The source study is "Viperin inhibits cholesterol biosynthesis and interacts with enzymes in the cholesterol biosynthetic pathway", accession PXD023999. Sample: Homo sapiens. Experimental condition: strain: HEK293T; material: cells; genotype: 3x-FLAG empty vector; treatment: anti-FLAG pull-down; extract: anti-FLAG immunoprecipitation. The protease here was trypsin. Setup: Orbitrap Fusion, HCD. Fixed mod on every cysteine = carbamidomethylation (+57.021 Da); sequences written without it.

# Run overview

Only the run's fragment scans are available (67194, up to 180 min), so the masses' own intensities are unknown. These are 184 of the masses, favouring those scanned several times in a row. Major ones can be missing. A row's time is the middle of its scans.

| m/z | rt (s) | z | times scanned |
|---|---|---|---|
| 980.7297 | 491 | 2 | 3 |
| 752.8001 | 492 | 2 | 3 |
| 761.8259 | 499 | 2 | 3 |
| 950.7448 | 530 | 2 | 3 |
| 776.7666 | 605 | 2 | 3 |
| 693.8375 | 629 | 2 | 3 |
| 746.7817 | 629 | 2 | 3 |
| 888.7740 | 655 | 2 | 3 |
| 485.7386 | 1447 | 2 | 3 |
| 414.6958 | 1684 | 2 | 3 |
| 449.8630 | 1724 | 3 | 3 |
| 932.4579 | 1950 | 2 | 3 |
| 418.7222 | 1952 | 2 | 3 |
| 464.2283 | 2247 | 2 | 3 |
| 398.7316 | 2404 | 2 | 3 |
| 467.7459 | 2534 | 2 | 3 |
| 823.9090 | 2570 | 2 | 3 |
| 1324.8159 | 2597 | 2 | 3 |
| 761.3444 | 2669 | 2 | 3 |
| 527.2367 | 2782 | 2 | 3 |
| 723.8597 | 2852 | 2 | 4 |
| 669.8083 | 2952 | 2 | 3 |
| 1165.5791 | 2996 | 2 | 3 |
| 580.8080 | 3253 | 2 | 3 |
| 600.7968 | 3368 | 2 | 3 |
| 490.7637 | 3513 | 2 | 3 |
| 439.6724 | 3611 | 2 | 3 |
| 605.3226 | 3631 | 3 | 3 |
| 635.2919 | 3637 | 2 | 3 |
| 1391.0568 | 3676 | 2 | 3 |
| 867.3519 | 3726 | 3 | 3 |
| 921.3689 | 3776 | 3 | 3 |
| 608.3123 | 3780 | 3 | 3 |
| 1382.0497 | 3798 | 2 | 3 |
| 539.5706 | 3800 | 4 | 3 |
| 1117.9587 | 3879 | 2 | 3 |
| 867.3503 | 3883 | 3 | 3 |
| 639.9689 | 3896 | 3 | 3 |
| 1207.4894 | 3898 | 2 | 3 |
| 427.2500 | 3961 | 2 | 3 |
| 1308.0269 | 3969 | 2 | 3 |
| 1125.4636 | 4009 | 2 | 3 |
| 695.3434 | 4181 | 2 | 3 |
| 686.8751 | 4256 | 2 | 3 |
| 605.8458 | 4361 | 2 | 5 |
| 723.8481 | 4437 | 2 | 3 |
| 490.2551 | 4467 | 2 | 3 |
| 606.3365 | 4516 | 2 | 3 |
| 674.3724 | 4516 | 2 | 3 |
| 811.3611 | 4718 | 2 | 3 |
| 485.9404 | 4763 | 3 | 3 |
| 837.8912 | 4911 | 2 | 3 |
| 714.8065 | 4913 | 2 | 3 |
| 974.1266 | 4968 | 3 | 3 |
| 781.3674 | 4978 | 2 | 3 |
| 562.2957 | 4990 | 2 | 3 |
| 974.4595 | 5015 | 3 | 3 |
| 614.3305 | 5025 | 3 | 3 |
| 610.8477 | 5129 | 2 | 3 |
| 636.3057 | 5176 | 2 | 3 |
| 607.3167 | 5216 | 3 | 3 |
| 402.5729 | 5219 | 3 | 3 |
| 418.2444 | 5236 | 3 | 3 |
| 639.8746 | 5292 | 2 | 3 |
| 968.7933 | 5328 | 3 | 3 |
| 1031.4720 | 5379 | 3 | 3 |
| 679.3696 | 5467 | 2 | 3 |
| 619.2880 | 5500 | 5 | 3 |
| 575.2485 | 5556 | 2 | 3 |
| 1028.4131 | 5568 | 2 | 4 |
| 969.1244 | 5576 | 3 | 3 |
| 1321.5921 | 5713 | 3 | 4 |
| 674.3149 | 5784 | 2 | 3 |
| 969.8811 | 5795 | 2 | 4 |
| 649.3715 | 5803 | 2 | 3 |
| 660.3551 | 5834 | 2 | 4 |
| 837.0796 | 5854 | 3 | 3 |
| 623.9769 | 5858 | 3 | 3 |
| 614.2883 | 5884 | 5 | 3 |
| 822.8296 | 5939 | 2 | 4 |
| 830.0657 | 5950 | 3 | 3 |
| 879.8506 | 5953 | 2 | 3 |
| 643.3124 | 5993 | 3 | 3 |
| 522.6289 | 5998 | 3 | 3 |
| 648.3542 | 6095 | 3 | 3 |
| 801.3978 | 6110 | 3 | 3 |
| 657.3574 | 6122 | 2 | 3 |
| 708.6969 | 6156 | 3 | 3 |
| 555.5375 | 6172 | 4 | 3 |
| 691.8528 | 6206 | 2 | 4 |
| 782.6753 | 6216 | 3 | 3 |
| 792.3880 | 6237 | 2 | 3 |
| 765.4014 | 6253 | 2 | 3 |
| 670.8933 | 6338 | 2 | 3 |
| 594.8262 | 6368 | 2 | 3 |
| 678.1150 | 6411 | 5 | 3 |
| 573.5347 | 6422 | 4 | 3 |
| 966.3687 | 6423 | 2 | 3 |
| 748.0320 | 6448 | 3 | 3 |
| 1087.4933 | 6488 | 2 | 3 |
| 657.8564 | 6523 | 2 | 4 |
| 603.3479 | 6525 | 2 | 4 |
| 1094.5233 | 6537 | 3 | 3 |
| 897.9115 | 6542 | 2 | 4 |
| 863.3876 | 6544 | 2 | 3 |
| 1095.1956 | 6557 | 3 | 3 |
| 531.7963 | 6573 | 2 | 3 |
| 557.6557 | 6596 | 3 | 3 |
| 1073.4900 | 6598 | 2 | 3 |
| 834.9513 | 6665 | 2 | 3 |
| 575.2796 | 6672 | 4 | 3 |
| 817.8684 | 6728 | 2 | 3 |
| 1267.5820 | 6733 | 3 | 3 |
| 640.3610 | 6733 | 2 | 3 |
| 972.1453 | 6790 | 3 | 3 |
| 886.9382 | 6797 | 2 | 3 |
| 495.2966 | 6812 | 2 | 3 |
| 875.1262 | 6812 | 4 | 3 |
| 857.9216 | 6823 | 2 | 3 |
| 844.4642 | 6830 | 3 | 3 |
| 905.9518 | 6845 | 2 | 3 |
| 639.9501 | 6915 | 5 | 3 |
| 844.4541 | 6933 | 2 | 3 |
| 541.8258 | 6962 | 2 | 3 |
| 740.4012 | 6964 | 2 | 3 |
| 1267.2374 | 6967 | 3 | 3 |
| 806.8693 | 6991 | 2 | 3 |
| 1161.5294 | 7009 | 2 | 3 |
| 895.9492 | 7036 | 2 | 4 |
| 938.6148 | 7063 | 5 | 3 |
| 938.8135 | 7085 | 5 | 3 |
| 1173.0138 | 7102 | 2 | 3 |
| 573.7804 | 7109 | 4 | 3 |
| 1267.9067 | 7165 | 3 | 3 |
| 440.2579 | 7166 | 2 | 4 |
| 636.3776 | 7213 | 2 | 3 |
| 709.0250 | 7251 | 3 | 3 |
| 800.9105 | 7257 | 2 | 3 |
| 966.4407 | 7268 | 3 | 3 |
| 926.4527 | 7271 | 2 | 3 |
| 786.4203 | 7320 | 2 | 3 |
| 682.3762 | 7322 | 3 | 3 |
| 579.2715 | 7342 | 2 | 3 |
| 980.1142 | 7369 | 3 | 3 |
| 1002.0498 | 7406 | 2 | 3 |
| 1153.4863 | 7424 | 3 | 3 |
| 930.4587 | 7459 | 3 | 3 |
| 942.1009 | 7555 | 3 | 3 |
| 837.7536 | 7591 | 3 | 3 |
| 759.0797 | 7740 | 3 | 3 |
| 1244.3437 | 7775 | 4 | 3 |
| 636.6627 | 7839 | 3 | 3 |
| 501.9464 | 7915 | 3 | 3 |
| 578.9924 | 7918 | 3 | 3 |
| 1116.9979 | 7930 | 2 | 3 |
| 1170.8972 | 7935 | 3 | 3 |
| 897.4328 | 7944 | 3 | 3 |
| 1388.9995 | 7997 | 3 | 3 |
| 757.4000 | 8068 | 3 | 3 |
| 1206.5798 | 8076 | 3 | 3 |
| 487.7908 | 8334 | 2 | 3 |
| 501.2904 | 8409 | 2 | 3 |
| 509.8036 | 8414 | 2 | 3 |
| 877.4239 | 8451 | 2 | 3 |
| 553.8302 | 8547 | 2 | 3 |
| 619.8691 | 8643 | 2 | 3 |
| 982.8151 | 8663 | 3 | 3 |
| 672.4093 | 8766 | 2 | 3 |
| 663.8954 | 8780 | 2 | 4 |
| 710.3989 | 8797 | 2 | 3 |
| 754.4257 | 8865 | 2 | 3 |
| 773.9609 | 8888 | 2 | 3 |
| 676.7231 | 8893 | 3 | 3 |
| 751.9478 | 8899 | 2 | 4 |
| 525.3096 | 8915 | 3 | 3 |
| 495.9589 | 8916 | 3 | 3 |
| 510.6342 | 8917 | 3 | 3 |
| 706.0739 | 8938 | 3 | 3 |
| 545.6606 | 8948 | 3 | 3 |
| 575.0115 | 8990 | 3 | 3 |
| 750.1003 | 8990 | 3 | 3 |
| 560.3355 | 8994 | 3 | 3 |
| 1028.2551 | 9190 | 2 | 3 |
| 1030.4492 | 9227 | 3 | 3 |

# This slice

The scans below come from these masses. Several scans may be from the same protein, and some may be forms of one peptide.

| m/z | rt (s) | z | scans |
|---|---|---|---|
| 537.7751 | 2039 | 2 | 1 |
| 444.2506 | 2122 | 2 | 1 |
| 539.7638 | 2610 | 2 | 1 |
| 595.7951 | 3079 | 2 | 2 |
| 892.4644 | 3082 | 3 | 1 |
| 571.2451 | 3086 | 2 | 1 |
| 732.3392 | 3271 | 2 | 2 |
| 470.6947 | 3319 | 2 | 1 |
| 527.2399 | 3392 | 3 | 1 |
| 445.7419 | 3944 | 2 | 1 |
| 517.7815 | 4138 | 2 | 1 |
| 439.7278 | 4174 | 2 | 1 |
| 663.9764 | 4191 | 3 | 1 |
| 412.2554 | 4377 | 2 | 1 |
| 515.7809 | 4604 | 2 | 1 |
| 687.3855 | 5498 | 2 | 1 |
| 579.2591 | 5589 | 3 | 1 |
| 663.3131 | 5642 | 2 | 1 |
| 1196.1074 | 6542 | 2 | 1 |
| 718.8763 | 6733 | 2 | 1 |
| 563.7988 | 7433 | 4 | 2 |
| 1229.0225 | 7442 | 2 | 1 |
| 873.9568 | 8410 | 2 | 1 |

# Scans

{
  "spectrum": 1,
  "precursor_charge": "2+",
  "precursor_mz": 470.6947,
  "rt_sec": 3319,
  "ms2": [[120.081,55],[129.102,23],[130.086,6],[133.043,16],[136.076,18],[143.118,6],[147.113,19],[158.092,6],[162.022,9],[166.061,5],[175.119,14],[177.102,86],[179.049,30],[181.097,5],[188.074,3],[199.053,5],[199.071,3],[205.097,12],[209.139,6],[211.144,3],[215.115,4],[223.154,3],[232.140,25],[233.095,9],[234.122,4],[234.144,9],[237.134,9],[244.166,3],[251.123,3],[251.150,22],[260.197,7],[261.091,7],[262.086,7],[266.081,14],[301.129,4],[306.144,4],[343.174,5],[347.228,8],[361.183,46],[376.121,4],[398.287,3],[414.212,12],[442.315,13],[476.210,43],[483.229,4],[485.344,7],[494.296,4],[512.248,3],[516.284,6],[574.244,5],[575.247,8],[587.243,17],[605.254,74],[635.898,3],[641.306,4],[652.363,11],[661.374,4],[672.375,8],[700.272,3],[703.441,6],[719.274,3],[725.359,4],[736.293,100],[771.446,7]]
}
Assignment: GFMEDEGR (99%)
Source protein: General transcription factor 3C polypeptide 1 (GTF3C1, Q12789)
Identified fragments: 736.293 is y6; 177.102 is a2; 605.254 is y5; 120.081 is Imm-F; 361.183 is y3; 476.210 is y4; 232.140 is y2; 587.243 is y5-H2O; 175.119 is y1; 205.097 is b2; 233.095 is internal ME-CO; 261.091 is internal ME; 158.092 is y1-NH3; 343.174 is y3-H2O; 215.115 is y2-NH3

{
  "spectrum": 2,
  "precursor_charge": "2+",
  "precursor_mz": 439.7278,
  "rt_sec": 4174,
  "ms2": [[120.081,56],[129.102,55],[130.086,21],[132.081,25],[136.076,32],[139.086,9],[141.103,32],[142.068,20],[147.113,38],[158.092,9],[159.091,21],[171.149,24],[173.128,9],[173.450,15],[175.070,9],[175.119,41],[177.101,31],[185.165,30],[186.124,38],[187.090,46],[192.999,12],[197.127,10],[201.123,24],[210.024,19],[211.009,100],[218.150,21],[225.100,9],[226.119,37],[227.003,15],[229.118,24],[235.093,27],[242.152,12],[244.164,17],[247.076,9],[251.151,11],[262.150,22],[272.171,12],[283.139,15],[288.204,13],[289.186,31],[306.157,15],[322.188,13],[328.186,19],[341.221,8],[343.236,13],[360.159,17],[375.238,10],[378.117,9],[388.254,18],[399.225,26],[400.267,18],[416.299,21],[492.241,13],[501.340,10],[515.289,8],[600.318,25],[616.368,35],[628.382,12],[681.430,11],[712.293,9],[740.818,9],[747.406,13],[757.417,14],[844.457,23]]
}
Assignment: MMDIVAAK (99%)
Source protein: Thyroid receptor-interacting protein 11 (TRIP11, Q15643)
Identified fragments: 129.102 is y1-H2O; 147.113 is y1; 616.368 is y6; 289.186 is y3; 235.093 is a2; 201.123 is y2-NH3; 218.150 is y2; 130.086 is y1-NH3; 388.254 is y4; 747.406 is y7; 501.340 is y5; 378.117 is b3
Apparently also in the isolation window: VVEFSELDKPR, 3+, precursor 440.24. Ions: 175.119 is y1; 272.171 is y2; 328.186 is b3; 400.267 is y3; 515.289 is y4; 757.417 is y6

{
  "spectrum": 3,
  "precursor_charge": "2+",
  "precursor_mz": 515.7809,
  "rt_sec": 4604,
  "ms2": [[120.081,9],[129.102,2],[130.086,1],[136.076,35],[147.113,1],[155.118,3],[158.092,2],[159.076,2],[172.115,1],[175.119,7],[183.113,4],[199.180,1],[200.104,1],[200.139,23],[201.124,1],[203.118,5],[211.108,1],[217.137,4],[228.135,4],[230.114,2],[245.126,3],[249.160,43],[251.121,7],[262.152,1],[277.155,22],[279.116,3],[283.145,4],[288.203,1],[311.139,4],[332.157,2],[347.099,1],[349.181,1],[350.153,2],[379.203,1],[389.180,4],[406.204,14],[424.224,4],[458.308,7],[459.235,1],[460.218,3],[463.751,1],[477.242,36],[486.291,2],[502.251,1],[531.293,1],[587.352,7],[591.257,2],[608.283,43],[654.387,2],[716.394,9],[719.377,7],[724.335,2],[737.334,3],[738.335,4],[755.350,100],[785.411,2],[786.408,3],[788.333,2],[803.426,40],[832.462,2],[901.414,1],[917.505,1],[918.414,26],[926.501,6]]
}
Assignment: NLSEEGLLR (99%)
Source protein: General transcription factor 3C polypeptide 1 (GTF3C1, Q12789)
Identified fragments: 803.426 is y7; 200.139 is a2; 716.394 is y6; 175.119 is y1; 587.352 is y5; 458.308 is y4; 228.135 is b2; 785.411 is y7-H2O; 158.092 is y1-NH3; 211.108 is b2-NH3; 288.203 is y2
Apparently also in the isolation window: IYFMAGSSR, 2+, precursor 516.25. Ions: 262.152 is y2; 277.155 is b2; 349.181 is y3; 406.204 is y4; 424.224 is b3; 477.242 is y5; 608.283 is y6; 755.350 is y7; 918.414 is y8

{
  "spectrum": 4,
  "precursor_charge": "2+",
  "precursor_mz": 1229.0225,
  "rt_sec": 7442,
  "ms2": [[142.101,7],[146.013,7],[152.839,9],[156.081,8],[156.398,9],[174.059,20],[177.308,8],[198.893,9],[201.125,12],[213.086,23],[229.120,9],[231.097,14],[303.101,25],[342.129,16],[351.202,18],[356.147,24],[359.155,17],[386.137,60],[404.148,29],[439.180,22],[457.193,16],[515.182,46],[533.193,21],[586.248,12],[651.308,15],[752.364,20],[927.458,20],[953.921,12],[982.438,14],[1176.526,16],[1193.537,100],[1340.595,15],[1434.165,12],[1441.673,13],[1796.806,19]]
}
Assignment: [+42.0106]-METEQPEETFPNTETNGEFGK (99%)
Source protein: Heterogeneous nuclear ribonucleoprotein K (HNRNPK, P61978)
Identified fragments: 1193.537 is y11; 386.137 is b3-H2O; 515.182 is b4-H2O; 404.148 is b3; 303.101 is b2; 356.147 is internal PEE; 213.086 is internal ET-H2O; 533.193 is b4; 174.059 is b1; 752.364 is y7; 1796.806 is y16; 351.202 is y3; 359.155 is internal TEQ; 1176.526 is y11-NH3; 457.193 is internal PEET; 1340.595 is y12; 651.308 is y6; 231.097 is internal ET; 982.438 is y9; 1441.673 is y13; 953.921 is y17-H2O++

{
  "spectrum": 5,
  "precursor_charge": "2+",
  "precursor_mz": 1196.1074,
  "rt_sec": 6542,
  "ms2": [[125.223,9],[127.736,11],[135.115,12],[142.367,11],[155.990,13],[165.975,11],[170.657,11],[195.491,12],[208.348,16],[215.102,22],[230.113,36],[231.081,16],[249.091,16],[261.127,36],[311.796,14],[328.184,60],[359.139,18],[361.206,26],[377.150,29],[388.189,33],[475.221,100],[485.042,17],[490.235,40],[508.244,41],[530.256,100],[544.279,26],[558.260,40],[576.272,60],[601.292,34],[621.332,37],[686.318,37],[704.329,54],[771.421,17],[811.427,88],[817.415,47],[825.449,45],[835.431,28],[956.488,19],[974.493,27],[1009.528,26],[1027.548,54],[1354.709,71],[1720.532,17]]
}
Assignment: no confident match

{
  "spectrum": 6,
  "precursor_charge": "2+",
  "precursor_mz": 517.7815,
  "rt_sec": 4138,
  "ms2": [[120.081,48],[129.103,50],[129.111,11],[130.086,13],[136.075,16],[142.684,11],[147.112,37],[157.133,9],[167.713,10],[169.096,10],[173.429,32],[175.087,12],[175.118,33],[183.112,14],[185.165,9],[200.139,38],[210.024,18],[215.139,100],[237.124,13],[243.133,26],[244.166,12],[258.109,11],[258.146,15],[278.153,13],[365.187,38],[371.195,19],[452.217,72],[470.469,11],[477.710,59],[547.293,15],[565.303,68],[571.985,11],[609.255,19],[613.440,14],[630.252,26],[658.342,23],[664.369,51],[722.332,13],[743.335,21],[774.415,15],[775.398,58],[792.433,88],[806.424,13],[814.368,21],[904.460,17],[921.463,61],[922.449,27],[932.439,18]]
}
Assignment: LEQVLSSMK (99%)
Source protein: Isocitrate dehydrogenase [NAD] subunit beta, mitochondrial (IDH3B, O43837)
Identified fragments: 215.139 is a2; 792.433 is y7; 452.217 is y4; 565.303 is y5; 921.463 is y8; 775.398 is y7-NH3; 664.369 is y6; 129.103 is y1-H2O; 365.187 is y3; 147.112 is y1; 243.133 is b2; 371.195 is b3; 904.460 is y8-NH3; 547.293 is y5-H2O; 774.415 is y7-H2O; 278.153 is y2; 130.086 is y1-NH3; 258.109 is internal EQ

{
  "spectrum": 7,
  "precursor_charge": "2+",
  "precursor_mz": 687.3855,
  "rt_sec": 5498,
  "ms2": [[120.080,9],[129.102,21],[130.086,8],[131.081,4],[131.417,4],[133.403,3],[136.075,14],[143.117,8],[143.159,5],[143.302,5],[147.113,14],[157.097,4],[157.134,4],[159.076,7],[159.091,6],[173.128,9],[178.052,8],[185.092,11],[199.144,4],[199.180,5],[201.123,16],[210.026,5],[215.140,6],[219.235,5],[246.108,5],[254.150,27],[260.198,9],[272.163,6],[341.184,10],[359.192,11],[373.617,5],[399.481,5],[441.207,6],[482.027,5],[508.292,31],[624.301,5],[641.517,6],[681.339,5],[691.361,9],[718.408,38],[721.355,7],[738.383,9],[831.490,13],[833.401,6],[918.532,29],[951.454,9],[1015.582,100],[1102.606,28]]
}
Assignment: GTLSPSLGNSSILK (99%)
Source protein: Nuclear pore complex protein Nup153 (NUP153, P49790)
Identified fragments: 1015.582 is y10; 718.408 is y7; 508.292 is y10++; 918.532 is y9; 1102.606 is y11; 254.150 is b3-H2O; 129.102 is y1-H2O; 201.123 is internal LS; 147.113 is y1; 831.490 is y8; 359.192 is b4; 185.092 is internal SP; 341.184 is b4-H2O; 173.128 is internal LS-CO; 260.198 is y2; 130.086 is y1-NH3; 159.076 is b2; 272.163 is b3; 215.140 is internal TL; 131.081 is a2; 157.097 is internal SP-CO

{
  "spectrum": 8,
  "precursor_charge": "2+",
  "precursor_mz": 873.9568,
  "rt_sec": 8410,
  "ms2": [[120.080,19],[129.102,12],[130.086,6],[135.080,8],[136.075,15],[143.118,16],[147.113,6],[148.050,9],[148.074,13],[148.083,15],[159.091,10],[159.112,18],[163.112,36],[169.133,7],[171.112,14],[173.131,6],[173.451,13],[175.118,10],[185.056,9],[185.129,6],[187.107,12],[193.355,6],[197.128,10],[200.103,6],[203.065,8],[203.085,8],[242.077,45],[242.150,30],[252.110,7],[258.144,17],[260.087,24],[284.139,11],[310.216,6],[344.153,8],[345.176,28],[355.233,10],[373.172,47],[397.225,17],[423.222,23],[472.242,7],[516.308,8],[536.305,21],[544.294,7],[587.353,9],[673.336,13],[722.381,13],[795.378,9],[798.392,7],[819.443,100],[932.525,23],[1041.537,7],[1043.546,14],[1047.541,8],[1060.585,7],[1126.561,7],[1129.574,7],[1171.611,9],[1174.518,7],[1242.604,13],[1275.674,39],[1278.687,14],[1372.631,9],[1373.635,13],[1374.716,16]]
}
Assignment: DSGLVSQQLPWLFEK (99%)
Source protein: Unhealthy ribosome biogenesis protein 2 homolog (URB2, Q14146)
Identified fragments: 819.443 is y6; 373.172 is b4; 242.077 is b3-H2O; 1275.674 is y10; 242.150 is internal QL; 345.176 is a4; 260.087 is b3; 932.525 is y7; 423.222 is y3; 536.305 is y4; 120.080 is Imm-F; 159.112 is internal VS-CO; 258.144 is y2-H2O; 397.225 is internal LPW; 1374.716 is y11; 143.118 is internal GL-CO; 1043.546 is y8-NH3; 171.112 is internal GL; 722.381 is y5; 673.336 is internal PWLFE; 129.102 is y1-H2O; 187.107 is internal VS; 284.139 is internal PW; 159.091 is Imm-W; 185.056 is b2-H2O; 1171.611 is y9-NH3; 203.065 is b2; 472.242 is b5; 1060.585 is y8; 544.294 is internal PWLF; 130.086 is y1-NH3; 147.113 is y1

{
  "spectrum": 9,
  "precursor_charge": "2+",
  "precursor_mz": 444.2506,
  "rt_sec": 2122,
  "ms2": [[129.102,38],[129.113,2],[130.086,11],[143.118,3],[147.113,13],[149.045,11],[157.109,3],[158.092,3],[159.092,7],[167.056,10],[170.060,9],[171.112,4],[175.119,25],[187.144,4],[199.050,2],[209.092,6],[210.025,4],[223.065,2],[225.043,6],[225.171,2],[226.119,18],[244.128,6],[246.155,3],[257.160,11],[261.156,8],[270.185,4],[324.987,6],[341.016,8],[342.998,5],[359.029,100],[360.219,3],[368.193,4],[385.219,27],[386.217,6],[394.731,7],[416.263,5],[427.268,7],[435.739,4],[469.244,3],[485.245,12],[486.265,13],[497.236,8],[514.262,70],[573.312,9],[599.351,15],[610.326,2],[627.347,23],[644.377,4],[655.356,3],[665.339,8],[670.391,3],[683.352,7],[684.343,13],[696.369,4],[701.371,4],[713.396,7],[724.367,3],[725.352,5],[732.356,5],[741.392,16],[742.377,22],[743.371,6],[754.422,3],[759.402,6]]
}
Assignment: RIDEINK (60%); none of these (40%)
Identified fragments: 514.262 is b4; 129.102 is y1-H2O; 385.219 is b3; 627.347 is b5; 741.392 is b6; 599.351 is a5; 486.265 is a4; 147.113 is y1; 130.086 is y1-NH3; 497.236 is b4-NH3; 261.156 is y2; 713.396 is a6; 244.128 is y2-NH3; 435.739 is precursor-NH3++; 368.193 is b3-NH3; 724.367 is b6-NH3; 610.326 is b5-NH3; 129.113 is a1

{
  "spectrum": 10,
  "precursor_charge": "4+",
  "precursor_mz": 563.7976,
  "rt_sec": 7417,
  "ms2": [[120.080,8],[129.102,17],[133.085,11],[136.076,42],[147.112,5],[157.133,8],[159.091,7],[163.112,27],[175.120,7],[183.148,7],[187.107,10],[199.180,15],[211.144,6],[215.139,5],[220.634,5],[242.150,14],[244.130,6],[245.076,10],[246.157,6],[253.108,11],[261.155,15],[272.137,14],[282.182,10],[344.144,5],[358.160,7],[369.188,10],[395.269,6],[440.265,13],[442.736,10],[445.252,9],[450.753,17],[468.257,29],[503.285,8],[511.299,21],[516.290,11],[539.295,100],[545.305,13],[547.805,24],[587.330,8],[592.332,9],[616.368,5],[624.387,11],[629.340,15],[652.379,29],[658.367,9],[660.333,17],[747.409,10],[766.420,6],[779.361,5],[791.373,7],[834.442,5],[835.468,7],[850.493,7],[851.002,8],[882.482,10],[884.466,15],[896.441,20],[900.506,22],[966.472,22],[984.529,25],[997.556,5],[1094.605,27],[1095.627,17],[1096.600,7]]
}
Assignment: RDPVALEDVYPIHMILENK (99%)
Source protein: General transcription factor 3C polypeptide 1 (GTF3C1, Q12789)
Identified fragments: 539.295 is b5; 136.076 is Imm-Y; 652.379 is b6; 468.257 is b4; 1094.605 is y9; 547.805 is y9++; 511.299 is a5; 896.441 is b8; 129.102 is y1-H2O; 629.340 is y10++; 261.155 is y2; 884.466 is y7; 272.137 is b2; 440.265 is a4; 624.387 is a6; 747.409 is y6; 369.188 is b3; 442.736 is y7++; 245.076 is internal ED; 592.332 is internal PIHMI; 503.285 is y4; 183.148 is internal PI-CO; 358.160 is internal LED; 244.130 is y2-NH3; 211.144 is internal PI; 616.368 is y5; 344.144 is internal EDV; 997.556 is y8; 147.112 is y1

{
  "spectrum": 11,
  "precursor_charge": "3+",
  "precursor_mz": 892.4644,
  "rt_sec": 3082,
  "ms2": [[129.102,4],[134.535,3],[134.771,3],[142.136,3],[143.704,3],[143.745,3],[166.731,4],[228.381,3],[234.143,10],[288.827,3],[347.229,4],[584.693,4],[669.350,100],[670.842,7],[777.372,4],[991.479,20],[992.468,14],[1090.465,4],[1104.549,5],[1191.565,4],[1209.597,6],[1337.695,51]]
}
Assignment: no peptide assigned

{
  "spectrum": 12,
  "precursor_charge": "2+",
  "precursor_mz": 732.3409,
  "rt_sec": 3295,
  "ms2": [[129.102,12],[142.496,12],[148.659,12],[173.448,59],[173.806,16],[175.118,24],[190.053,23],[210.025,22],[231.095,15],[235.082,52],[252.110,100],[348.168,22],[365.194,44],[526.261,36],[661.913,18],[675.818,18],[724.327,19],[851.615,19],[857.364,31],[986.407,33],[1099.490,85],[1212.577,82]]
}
Assignment: NHLLESEDSYTR (99%)
Source protein: Thyroid receptor-interacting protein 11 (TRIP11, Q15643)
Identified fragments: 252.110 is b2; 1099.490 is y9; 1212.577 is y10; 235.082 is b2-NH3; 365.194 is b3; 526.261 is y4; 986.407 is y8; 857.364 is y7; 175.118 is y1; 348.168 is b3-NH3

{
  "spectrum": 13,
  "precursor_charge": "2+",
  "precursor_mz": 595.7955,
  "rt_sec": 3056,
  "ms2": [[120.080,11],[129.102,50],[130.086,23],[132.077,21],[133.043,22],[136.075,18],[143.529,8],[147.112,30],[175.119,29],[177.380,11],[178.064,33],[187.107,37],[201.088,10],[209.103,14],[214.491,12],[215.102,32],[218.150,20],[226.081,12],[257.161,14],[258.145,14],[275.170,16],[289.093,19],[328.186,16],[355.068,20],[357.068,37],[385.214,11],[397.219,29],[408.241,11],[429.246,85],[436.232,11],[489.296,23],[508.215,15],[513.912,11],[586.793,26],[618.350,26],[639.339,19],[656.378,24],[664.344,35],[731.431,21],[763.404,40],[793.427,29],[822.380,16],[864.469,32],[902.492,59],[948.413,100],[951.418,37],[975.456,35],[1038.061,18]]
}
Assignment: CQGNLETLQK (99%)
Source protein: General transcription and DNA repair factor IIH helicase subunit XPD (ERCC2, P18074)
Identified fragments: 902.492 is y8; 129.102 is y1-H2O; 147.112 is y1; 618.350 is y5; 586.793 is precursor-H2O++; 489.296 is y4; 130.086 is y1-NH3; 133.043 is a1; 731.431 is y6; 289.093 is b2; 275.170 is y2; 258.145 is y2-NH3; 257.161 is y2-H2O
Apparently also in the isolation window: DVLAHQVPNAK, 2+, precursor 596.33. Ions: 215.102 is b2; 218.150 is y2; 328.186 is b3; 429.246 is y4; 763.404 is b7; 793.427 is y7; 864.469 is y8

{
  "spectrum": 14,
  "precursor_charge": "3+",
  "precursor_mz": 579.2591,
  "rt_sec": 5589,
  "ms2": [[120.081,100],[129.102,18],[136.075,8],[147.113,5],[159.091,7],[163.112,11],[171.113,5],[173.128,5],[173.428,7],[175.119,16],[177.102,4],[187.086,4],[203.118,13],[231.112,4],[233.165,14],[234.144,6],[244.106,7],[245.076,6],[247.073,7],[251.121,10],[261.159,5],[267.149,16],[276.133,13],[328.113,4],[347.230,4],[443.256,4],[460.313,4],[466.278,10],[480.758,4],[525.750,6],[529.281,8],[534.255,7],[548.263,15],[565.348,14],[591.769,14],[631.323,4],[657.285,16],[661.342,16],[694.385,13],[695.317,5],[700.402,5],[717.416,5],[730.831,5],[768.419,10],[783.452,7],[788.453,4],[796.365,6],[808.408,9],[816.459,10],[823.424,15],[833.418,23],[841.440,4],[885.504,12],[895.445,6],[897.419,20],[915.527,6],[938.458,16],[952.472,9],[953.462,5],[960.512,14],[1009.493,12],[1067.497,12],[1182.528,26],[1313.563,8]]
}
Assignment: GAFFMDEDEEVYKR (99%)
Source protein: Microfibrillar-associated protein 1 (MFAP1, P55081)
Identified fragments: 120.081 is Imm-F; 1182.528 is y9; 175.119 is y1; 938.458 is y7; 657.285 is y10++; 823.424 is y6; 591.769 is y9++; 565.348 is y4; 694.385 is y5; 276.133 is b3; 1067.497 is y8; 466.278 is y3; 1313.563 is y10; 136.075 is Imm-Y; 247.073 is internal MD; 534.255 is y8++; 245.076 is internal DE; 525.750 is y8-NH3++; 730.831 is y11++

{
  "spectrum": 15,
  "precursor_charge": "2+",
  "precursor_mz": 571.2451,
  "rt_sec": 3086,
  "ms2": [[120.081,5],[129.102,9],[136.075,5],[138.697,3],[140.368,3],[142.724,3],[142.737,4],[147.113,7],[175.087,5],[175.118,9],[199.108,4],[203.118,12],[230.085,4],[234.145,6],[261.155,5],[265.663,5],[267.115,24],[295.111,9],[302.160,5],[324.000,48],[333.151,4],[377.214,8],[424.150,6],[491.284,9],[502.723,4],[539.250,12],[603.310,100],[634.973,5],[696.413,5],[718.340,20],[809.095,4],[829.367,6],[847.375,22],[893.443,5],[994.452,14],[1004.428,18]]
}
Assignment: M[+15.9949]FEDPETTR (99%)
Source protein: Eukaryotic translation initiation factor 3 subunit E (EIF3E, P60228)
Identified fragments: 603.310 is y5; 267.115 is a2; 847.375 is y7; 718.340 is y6; 994.452 is y8; 175.118 is y1; 295.111 is b2; 377.214 is y3; 424.150 is b3; 829.367 is y7-H2O; 302.160 is y5++; 120.081 is Imm-F

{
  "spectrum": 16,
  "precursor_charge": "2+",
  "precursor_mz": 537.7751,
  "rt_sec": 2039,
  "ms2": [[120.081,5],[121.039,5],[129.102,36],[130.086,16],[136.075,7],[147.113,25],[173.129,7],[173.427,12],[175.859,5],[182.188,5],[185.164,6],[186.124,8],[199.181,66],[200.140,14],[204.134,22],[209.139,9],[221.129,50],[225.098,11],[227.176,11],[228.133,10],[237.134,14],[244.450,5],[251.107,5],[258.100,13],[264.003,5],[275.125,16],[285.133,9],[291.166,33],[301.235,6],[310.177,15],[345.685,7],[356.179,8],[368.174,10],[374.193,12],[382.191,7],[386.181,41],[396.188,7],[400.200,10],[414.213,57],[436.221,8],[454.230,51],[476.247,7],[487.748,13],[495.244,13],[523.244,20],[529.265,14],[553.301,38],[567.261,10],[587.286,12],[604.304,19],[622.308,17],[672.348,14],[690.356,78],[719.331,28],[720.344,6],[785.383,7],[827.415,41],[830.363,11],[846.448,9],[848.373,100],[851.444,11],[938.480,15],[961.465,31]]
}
Assignment: IIEDQNQSK (99%)
Source protein: Thyroid receptor-interacting protein 11 (TRIP11, Q15643)
Identified fragments: 848.373 is y7; 199.181 is a2; 129.102 is y1-H2O; 961.465 is y8; 719.331 is y6; 147.113 is y1; 604.304 is y5; 130.086 is y1-NH3; 529.265 is precursor-NH3++; 830.363 is y7-H2O; 227.176 is b2; 476.247 is y4
Apparently also in the isolation window: HSSSVSLSSGK, 2+, precursor 538.27. Ions: 204.134 is y2; 225.098 is b2; 291.166 is y3; 785.383 is b8; 851.444 is y9; 938.480 is y10

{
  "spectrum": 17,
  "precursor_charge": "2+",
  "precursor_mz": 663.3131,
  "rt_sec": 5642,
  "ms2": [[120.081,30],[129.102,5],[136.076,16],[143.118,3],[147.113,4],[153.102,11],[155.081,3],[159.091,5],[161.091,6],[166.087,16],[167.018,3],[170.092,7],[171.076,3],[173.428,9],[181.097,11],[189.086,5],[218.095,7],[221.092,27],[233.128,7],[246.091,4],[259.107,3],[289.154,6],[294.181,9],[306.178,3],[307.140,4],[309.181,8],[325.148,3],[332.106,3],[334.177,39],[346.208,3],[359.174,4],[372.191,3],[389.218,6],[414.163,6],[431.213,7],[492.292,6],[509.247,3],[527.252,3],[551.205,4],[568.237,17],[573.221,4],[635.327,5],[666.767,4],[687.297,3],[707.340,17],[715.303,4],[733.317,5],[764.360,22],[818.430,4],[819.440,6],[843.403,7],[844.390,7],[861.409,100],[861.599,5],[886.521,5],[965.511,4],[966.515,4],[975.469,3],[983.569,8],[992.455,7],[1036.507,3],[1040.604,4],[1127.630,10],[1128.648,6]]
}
Assignment: YGLMPGPSNDFK (99%)
Source protein: Zinc finger and BTB domain-containing protein 10 (ZBTB10, Q96DT7)
Identified fragments: 861.409 is y8; 334.177 is b3; 120.081 is Imm-F; 221.092 is b2; 764.360 is y7; 707.340 is y6; 568.237 is internal PGPSND; 136.076 is Imm-Y; 294.181 is y2; 844.390 is y8-NH3; 843.403 is y8-H2O; 431.213 is y8++; 992.455 is y9; 414.163 is internal PSND; 129.102 is y1-H2O; 147.113 is y1; 155.081 is internal PG; 306.178 is a3

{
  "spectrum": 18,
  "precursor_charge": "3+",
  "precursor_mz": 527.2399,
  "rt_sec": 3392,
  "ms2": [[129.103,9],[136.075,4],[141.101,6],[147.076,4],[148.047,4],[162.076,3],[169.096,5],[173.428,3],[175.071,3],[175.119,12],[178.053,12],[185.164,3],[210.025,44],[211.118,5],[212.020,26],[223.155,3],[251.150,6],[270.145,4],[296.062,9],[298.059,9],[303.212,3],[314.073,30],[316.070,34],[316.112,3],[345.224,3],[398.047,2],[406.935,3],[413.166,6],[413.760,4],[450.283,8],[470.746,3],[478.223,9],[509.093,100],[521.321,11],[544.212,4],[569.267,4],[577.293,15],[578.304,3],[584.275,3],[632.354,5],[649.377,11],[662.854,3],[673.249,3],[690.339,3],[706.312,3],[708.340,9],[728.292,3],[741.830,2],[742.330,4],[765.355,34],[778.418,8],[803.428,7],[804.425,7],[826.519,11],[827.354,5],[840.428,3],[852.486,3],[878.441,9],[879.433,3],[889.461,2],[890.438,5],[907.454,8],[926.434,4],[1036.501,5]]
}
Assignment: PAEDMEEEQAFKR (99%)
Source protein: Heterogeneous nuclear ribonucleoprotein K (HNRNPK, P61978)
Identified fragments: 175.119 is y1; 649.377 is y5; 521.321 is y4; 907.454 is y7; 778.418 is y6; 450.283 is y3; 141.101 is a2; 413.166 is b4; 632.354 is y5-NH3; 1036.501 is y8; 169.096 is b2; 890.438 is y7-NH3; 270.145 is a3; 544.212 is b5; 303.212 is y2; 673.249 is b6; 584.275 is y9++; 706.312 is y11++; 889.461 is y7-H2O; 741.830 is y12++

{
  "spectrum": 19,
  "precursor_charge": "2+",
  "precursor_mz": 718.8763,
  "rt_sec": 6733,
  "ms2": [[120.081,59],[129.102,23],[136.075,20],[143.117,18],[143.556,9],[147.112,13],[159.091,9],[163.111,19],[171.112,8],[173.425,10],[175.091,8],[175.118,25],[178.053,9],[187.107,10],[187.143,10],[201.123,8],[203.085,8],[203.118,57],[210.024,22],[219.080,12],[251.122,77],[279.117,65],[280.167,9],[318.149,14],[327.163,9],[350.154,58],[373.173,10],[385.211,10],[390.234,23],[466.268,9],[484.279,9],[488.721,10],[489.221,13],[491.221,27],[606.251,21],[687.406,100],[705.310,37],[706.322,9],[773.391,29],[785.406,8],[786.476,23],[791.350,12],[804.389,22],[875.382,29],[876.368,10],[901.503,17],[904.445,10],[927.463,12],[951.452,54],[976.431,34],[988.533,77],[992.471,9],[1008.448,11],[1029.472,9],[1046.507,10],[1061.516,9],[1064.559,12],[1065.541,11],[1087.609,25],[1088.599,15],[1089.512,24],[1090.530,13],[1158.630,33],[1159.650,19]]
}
Assignment: FMAVSDVPSLSVGK (99%)
Source protein: Focadhesin (FOCAD, Q5VW36)
Identified fragments: 687.406 is y7; 988.533 is y10; 251.122 is a2; 279.117 is b2; 120.081 is Imm-F; 350.154 is b3; 1158.630 is y12; 1087.609 is y11; 390.234 is y4; 129.102 is y1-H2O; 786.476 is y8; 143.117 is internal AV-CO; 901.503 is y9; 147.112 is y1; 385.211 is internal PSLS; 187.107 is y2-NH3; 373.173 is internal AVSD; 484.279 is internal PSLSV; 203.085 is internal MA; 201.123 is internal SL; 171.112 is internal AV; 175.091 is internal MA-CO

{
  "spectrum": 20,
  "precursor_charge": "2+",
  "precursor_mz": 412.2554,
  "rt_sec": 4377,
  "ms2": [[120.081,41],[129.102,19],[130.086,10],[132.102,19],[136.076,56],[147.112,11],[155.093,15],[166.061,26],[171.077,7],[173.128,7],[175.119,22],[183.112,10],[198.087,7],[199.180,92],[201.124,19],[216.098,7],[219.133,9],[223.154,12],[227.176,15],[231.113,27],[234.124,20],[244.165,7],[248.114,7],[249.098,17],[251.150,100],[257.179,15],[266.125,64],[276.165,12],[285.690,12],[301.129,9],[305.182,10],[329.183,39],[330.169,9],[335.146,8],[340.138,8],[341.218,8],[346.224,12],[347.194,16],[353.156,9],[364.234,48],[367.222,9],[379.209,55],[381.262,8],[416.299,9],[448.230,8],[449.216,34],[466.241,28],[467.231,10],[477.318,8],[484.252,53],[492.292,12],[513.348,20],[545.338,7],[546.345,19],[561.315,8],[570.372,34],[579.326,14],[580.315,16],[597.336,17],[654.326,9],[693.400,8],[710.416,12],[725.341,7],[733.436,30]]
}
Assignment: LLIHQSL (99%)
Source protein: Heterogeneous nuclear ribonucleoprotein K (HNRNPK, P61978)
Identified fragments: 199.180 is a2; 379.209 is internal IHQ; 484.252 is y4; 364.234 is internal LIH; 329.183 is y3-H2O; 466.241 is y4-H2O; 132.102 is y1; 201.124 is y2-H2O; 597.336 is y5; 580.315 is y5-NH3; 347.194 is y3; 227.176 is b2; 579.326 is y5-H2O; 492.292 is internal LIHQ; 710.416 is y6; 467.231 is y4-NH3; 219.133 is y2; 353.156 is internal HQS; 330.169 is y3-NH3; 477.318 is b4; 693.400 is y6-NH3; 335.146 is internal HQS-H2O

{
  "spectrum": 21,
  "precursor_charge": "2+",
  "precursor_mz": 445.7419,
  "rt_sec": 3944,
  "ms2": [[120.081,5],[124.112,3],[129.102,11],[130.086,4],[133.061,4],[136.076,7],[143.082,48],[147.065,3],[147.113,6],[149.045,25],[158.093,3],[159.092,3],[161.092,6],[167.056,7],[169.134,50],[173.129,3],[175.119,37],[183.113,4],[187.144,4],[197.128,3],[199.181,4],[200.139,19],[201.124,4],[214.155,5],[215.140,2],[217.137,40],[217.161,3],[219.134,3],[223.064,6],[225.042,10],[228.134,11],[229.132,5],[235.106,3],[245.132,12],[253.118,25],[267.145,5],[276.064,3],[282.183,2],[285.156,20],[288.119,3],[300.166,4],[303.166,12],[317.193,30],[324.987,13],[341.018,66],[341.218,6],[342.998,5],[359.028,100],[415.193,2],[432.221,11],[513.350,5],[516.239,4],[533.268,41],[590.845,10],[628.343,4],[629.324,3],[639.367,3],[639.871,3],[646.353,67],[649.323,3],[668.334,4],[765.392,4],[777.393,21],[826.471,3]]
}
Assignment: LMITDAAR (99%)
Source protein: Microtubule-associated protein 1B (MAP1B, P46821)
Identified fragments: 646.353 is y6; 533.268 is y5; 217.137 is a2; 175.119 is y1; 317.193 is y3; 777.393 is y7; 245.132 is b2; 432.221 is y4; 229.132 is y2-NH3; 628.343 is y6-H2O; 516.239 is y5-NH3; 300.166 is y3-NH3; 158.093 is y1-NH3; 288.119 is internal TDA; 629.324 is y6-NH3; 415.193 is y4-NH3

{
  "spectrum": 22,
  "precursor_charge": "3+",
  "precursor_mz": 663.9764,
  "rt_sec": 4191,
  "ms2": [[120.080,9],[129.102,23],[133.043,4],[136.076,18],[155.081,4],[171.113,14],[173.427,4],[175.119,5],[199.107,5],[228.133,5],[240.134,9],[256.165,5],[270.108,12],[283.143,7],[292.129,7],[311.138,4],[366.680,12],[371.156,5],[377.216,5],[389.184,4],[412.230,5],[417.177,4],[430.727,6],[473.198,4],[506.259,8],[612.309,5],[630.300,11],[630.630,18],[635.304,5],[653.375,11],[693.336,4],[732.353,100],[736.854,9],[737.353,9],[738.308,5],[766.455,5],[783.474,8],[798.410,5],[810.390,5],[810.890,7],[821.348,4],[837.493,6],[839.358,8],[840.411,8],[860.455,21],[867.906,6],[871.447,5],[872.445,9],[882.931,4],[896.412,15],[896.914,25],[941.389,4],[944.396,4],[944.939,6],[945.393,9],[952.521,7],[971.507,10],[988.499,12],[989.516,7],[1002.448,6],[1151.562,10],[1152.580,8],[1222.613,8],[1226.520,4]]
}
Assignment: TPGDFSYAYQKPEETTR (99%)
Source protein: Microtubule-associated protein 1B (MAP1B, P46821)
Identified fragments: 732.353 is y6; 896.914 is y15++ isotope; 860.455 is y7; 136.076 is Imm-Y; 630.630 is y16+++ isotope; 896.412 is y15++; 171.113 is a2; 270.108 is internal PGD; 366.680 is y6++; 988.499 is y8; 630.300 is y16+++; 1151.562 is y9; 737.353 is y12++ isotope; 736.854 is y12++; 120.080 is Imm-F; 1222.613 is y10; 506.259 is y4; 839.358 is b8; 810.890 is y13++ isotope; 292.129 is internal YQ; 867.906 is y14++; 430.727 is y7++; 944.939 is y16++; 199.107 is b2; 810.390 is y13++; 175.119 is y1; 228.133 is a3; 371.156 is b4; 377.216 is y3; 635.304 is y5; 155.081 is internal PG; 417.177 is internal PGDF; 821.348 is b8-H2O; 693.336 is y11++
Apparently also in the isolation window: GAVTGHEECVDALLQHGAK, 3+, precursor 664.66. Ions: 412.230 is y4; 653.375 is y6; 766.455 is y7; 837.493 is y8; 952.521 is y9

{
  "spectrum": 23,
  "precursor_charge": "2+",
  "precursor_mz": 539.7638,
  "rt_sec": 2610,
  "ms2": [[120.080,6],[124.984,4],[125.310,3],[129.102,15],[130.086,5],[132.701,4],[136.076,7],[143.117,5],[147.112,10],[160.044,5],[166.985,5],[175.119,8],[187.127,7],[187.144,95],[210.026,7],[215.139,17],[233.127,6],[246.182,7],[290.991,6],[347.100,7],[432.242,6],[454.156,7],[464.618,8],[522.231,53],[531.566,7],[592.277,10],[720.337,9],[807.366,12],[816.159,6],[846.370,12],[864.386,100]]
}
Assignment: TLGSGACGEVK (99%)
Source protein: Serine/threonine-protein kinase Chk2 (CHEK2, O96017)
Identified fragments: 864.386 is y9; 187.144 is a2; 215.139 is b2; 129.102 is y1-H2O; 846.370 is y9-H2O; 807.366 is y8; 592.277 is y5; 147.112 is y1; 720.337 is y7; 347.100 is internal CGE; 246.182 is y2; 432.242 is y4; 130.086 is y1-NH3

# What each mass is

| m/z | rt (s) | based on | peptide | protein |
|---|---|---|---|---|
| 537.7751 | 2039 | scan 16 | IIEDQNQSK | TRIP11 |
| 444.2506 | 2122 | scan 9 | RIDEINK (uncertain) | - |
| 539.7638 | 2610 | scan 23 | TLGSGACGEVK | CHEK2 |
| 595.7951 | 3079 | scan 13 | CQGNLETLQK | ERCC2 |
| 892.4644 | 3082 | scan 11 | unassigned | - |
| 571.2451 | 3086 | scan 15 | M[+15.9949]FEDPETTR | EIF3E |
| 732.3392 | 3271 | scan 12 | NHLLESEDSYTR | TRIP11 |
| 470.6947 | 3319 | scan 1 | GFMEDEGR | GTF3C1 |
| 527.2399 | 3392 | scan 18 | PAEDMEEEQAFKR | HNRNPK |
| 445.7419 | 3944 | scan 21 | LMITDAAR | MAP1B |
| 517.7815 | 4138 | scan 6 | LEQVLSSMK | IDH3B |
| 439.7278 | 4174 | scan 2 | MMDIVAAK | TRIP11 |
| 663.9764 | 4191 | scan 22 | TPGDFSYAYQKPEETTR | MAP1B |
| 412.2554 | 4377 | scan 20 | LLIHQSL | HNRNPK |
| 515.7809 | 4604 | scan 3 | NLSEEGLLR | GTF3C1 |
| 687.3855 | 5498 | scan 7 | GTLSPSLGNSSILK | NUP153 |
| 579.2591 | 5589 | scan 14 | GAFFMDEDEEVYKR | MFAP1 |
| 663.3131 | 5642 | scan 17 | YGLMPGPSNDFK | ZBTB10 |
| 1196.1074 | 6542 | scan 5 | unassigned | - |
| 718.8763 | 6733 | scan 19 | FMAVSDVPSLSVGK | FOCAD |
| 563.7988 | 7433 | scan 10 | RDPVALEDVYPIHMILENK | GTF3C1 |
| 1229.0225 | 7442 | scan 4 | [+42.0106]-METEQPEETFPNTETNGEFGK | HNRNPK |
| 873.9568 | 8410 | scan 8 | DSGLVSQQLPWLFEK | URB2 |

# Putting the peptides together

- Scans 1, 3 and 10: 3 peptides of General transcription factor 3C polypeptide 1 (GTF3C1, Q12789). These scans cover residues 89-107, 415-422 and 665-673 of its 2109 residues.
- Scans 2, 12 and 16: 3 peptides of Thyroid receptor-interacting protein 11 (TRIP11, Q15643). These scans cover residues 918-926, 1122-1129 and 1586-1597 of its 1979 residues.
- Scans 4, 18 and 20: 3 peptides of Heterogeneous nuclear ribonucleoprotein K (HNRNPK, P61978). These scans cover residues 1-21, 23-35 and 149-155 of its 463 residues.
- Scans 21 and 22: 2 peptides of Microtubule-associated protein 1B (MAP1B, P46821). These scans cover residues 126-133 and 1864-1880 of its 2468 residues.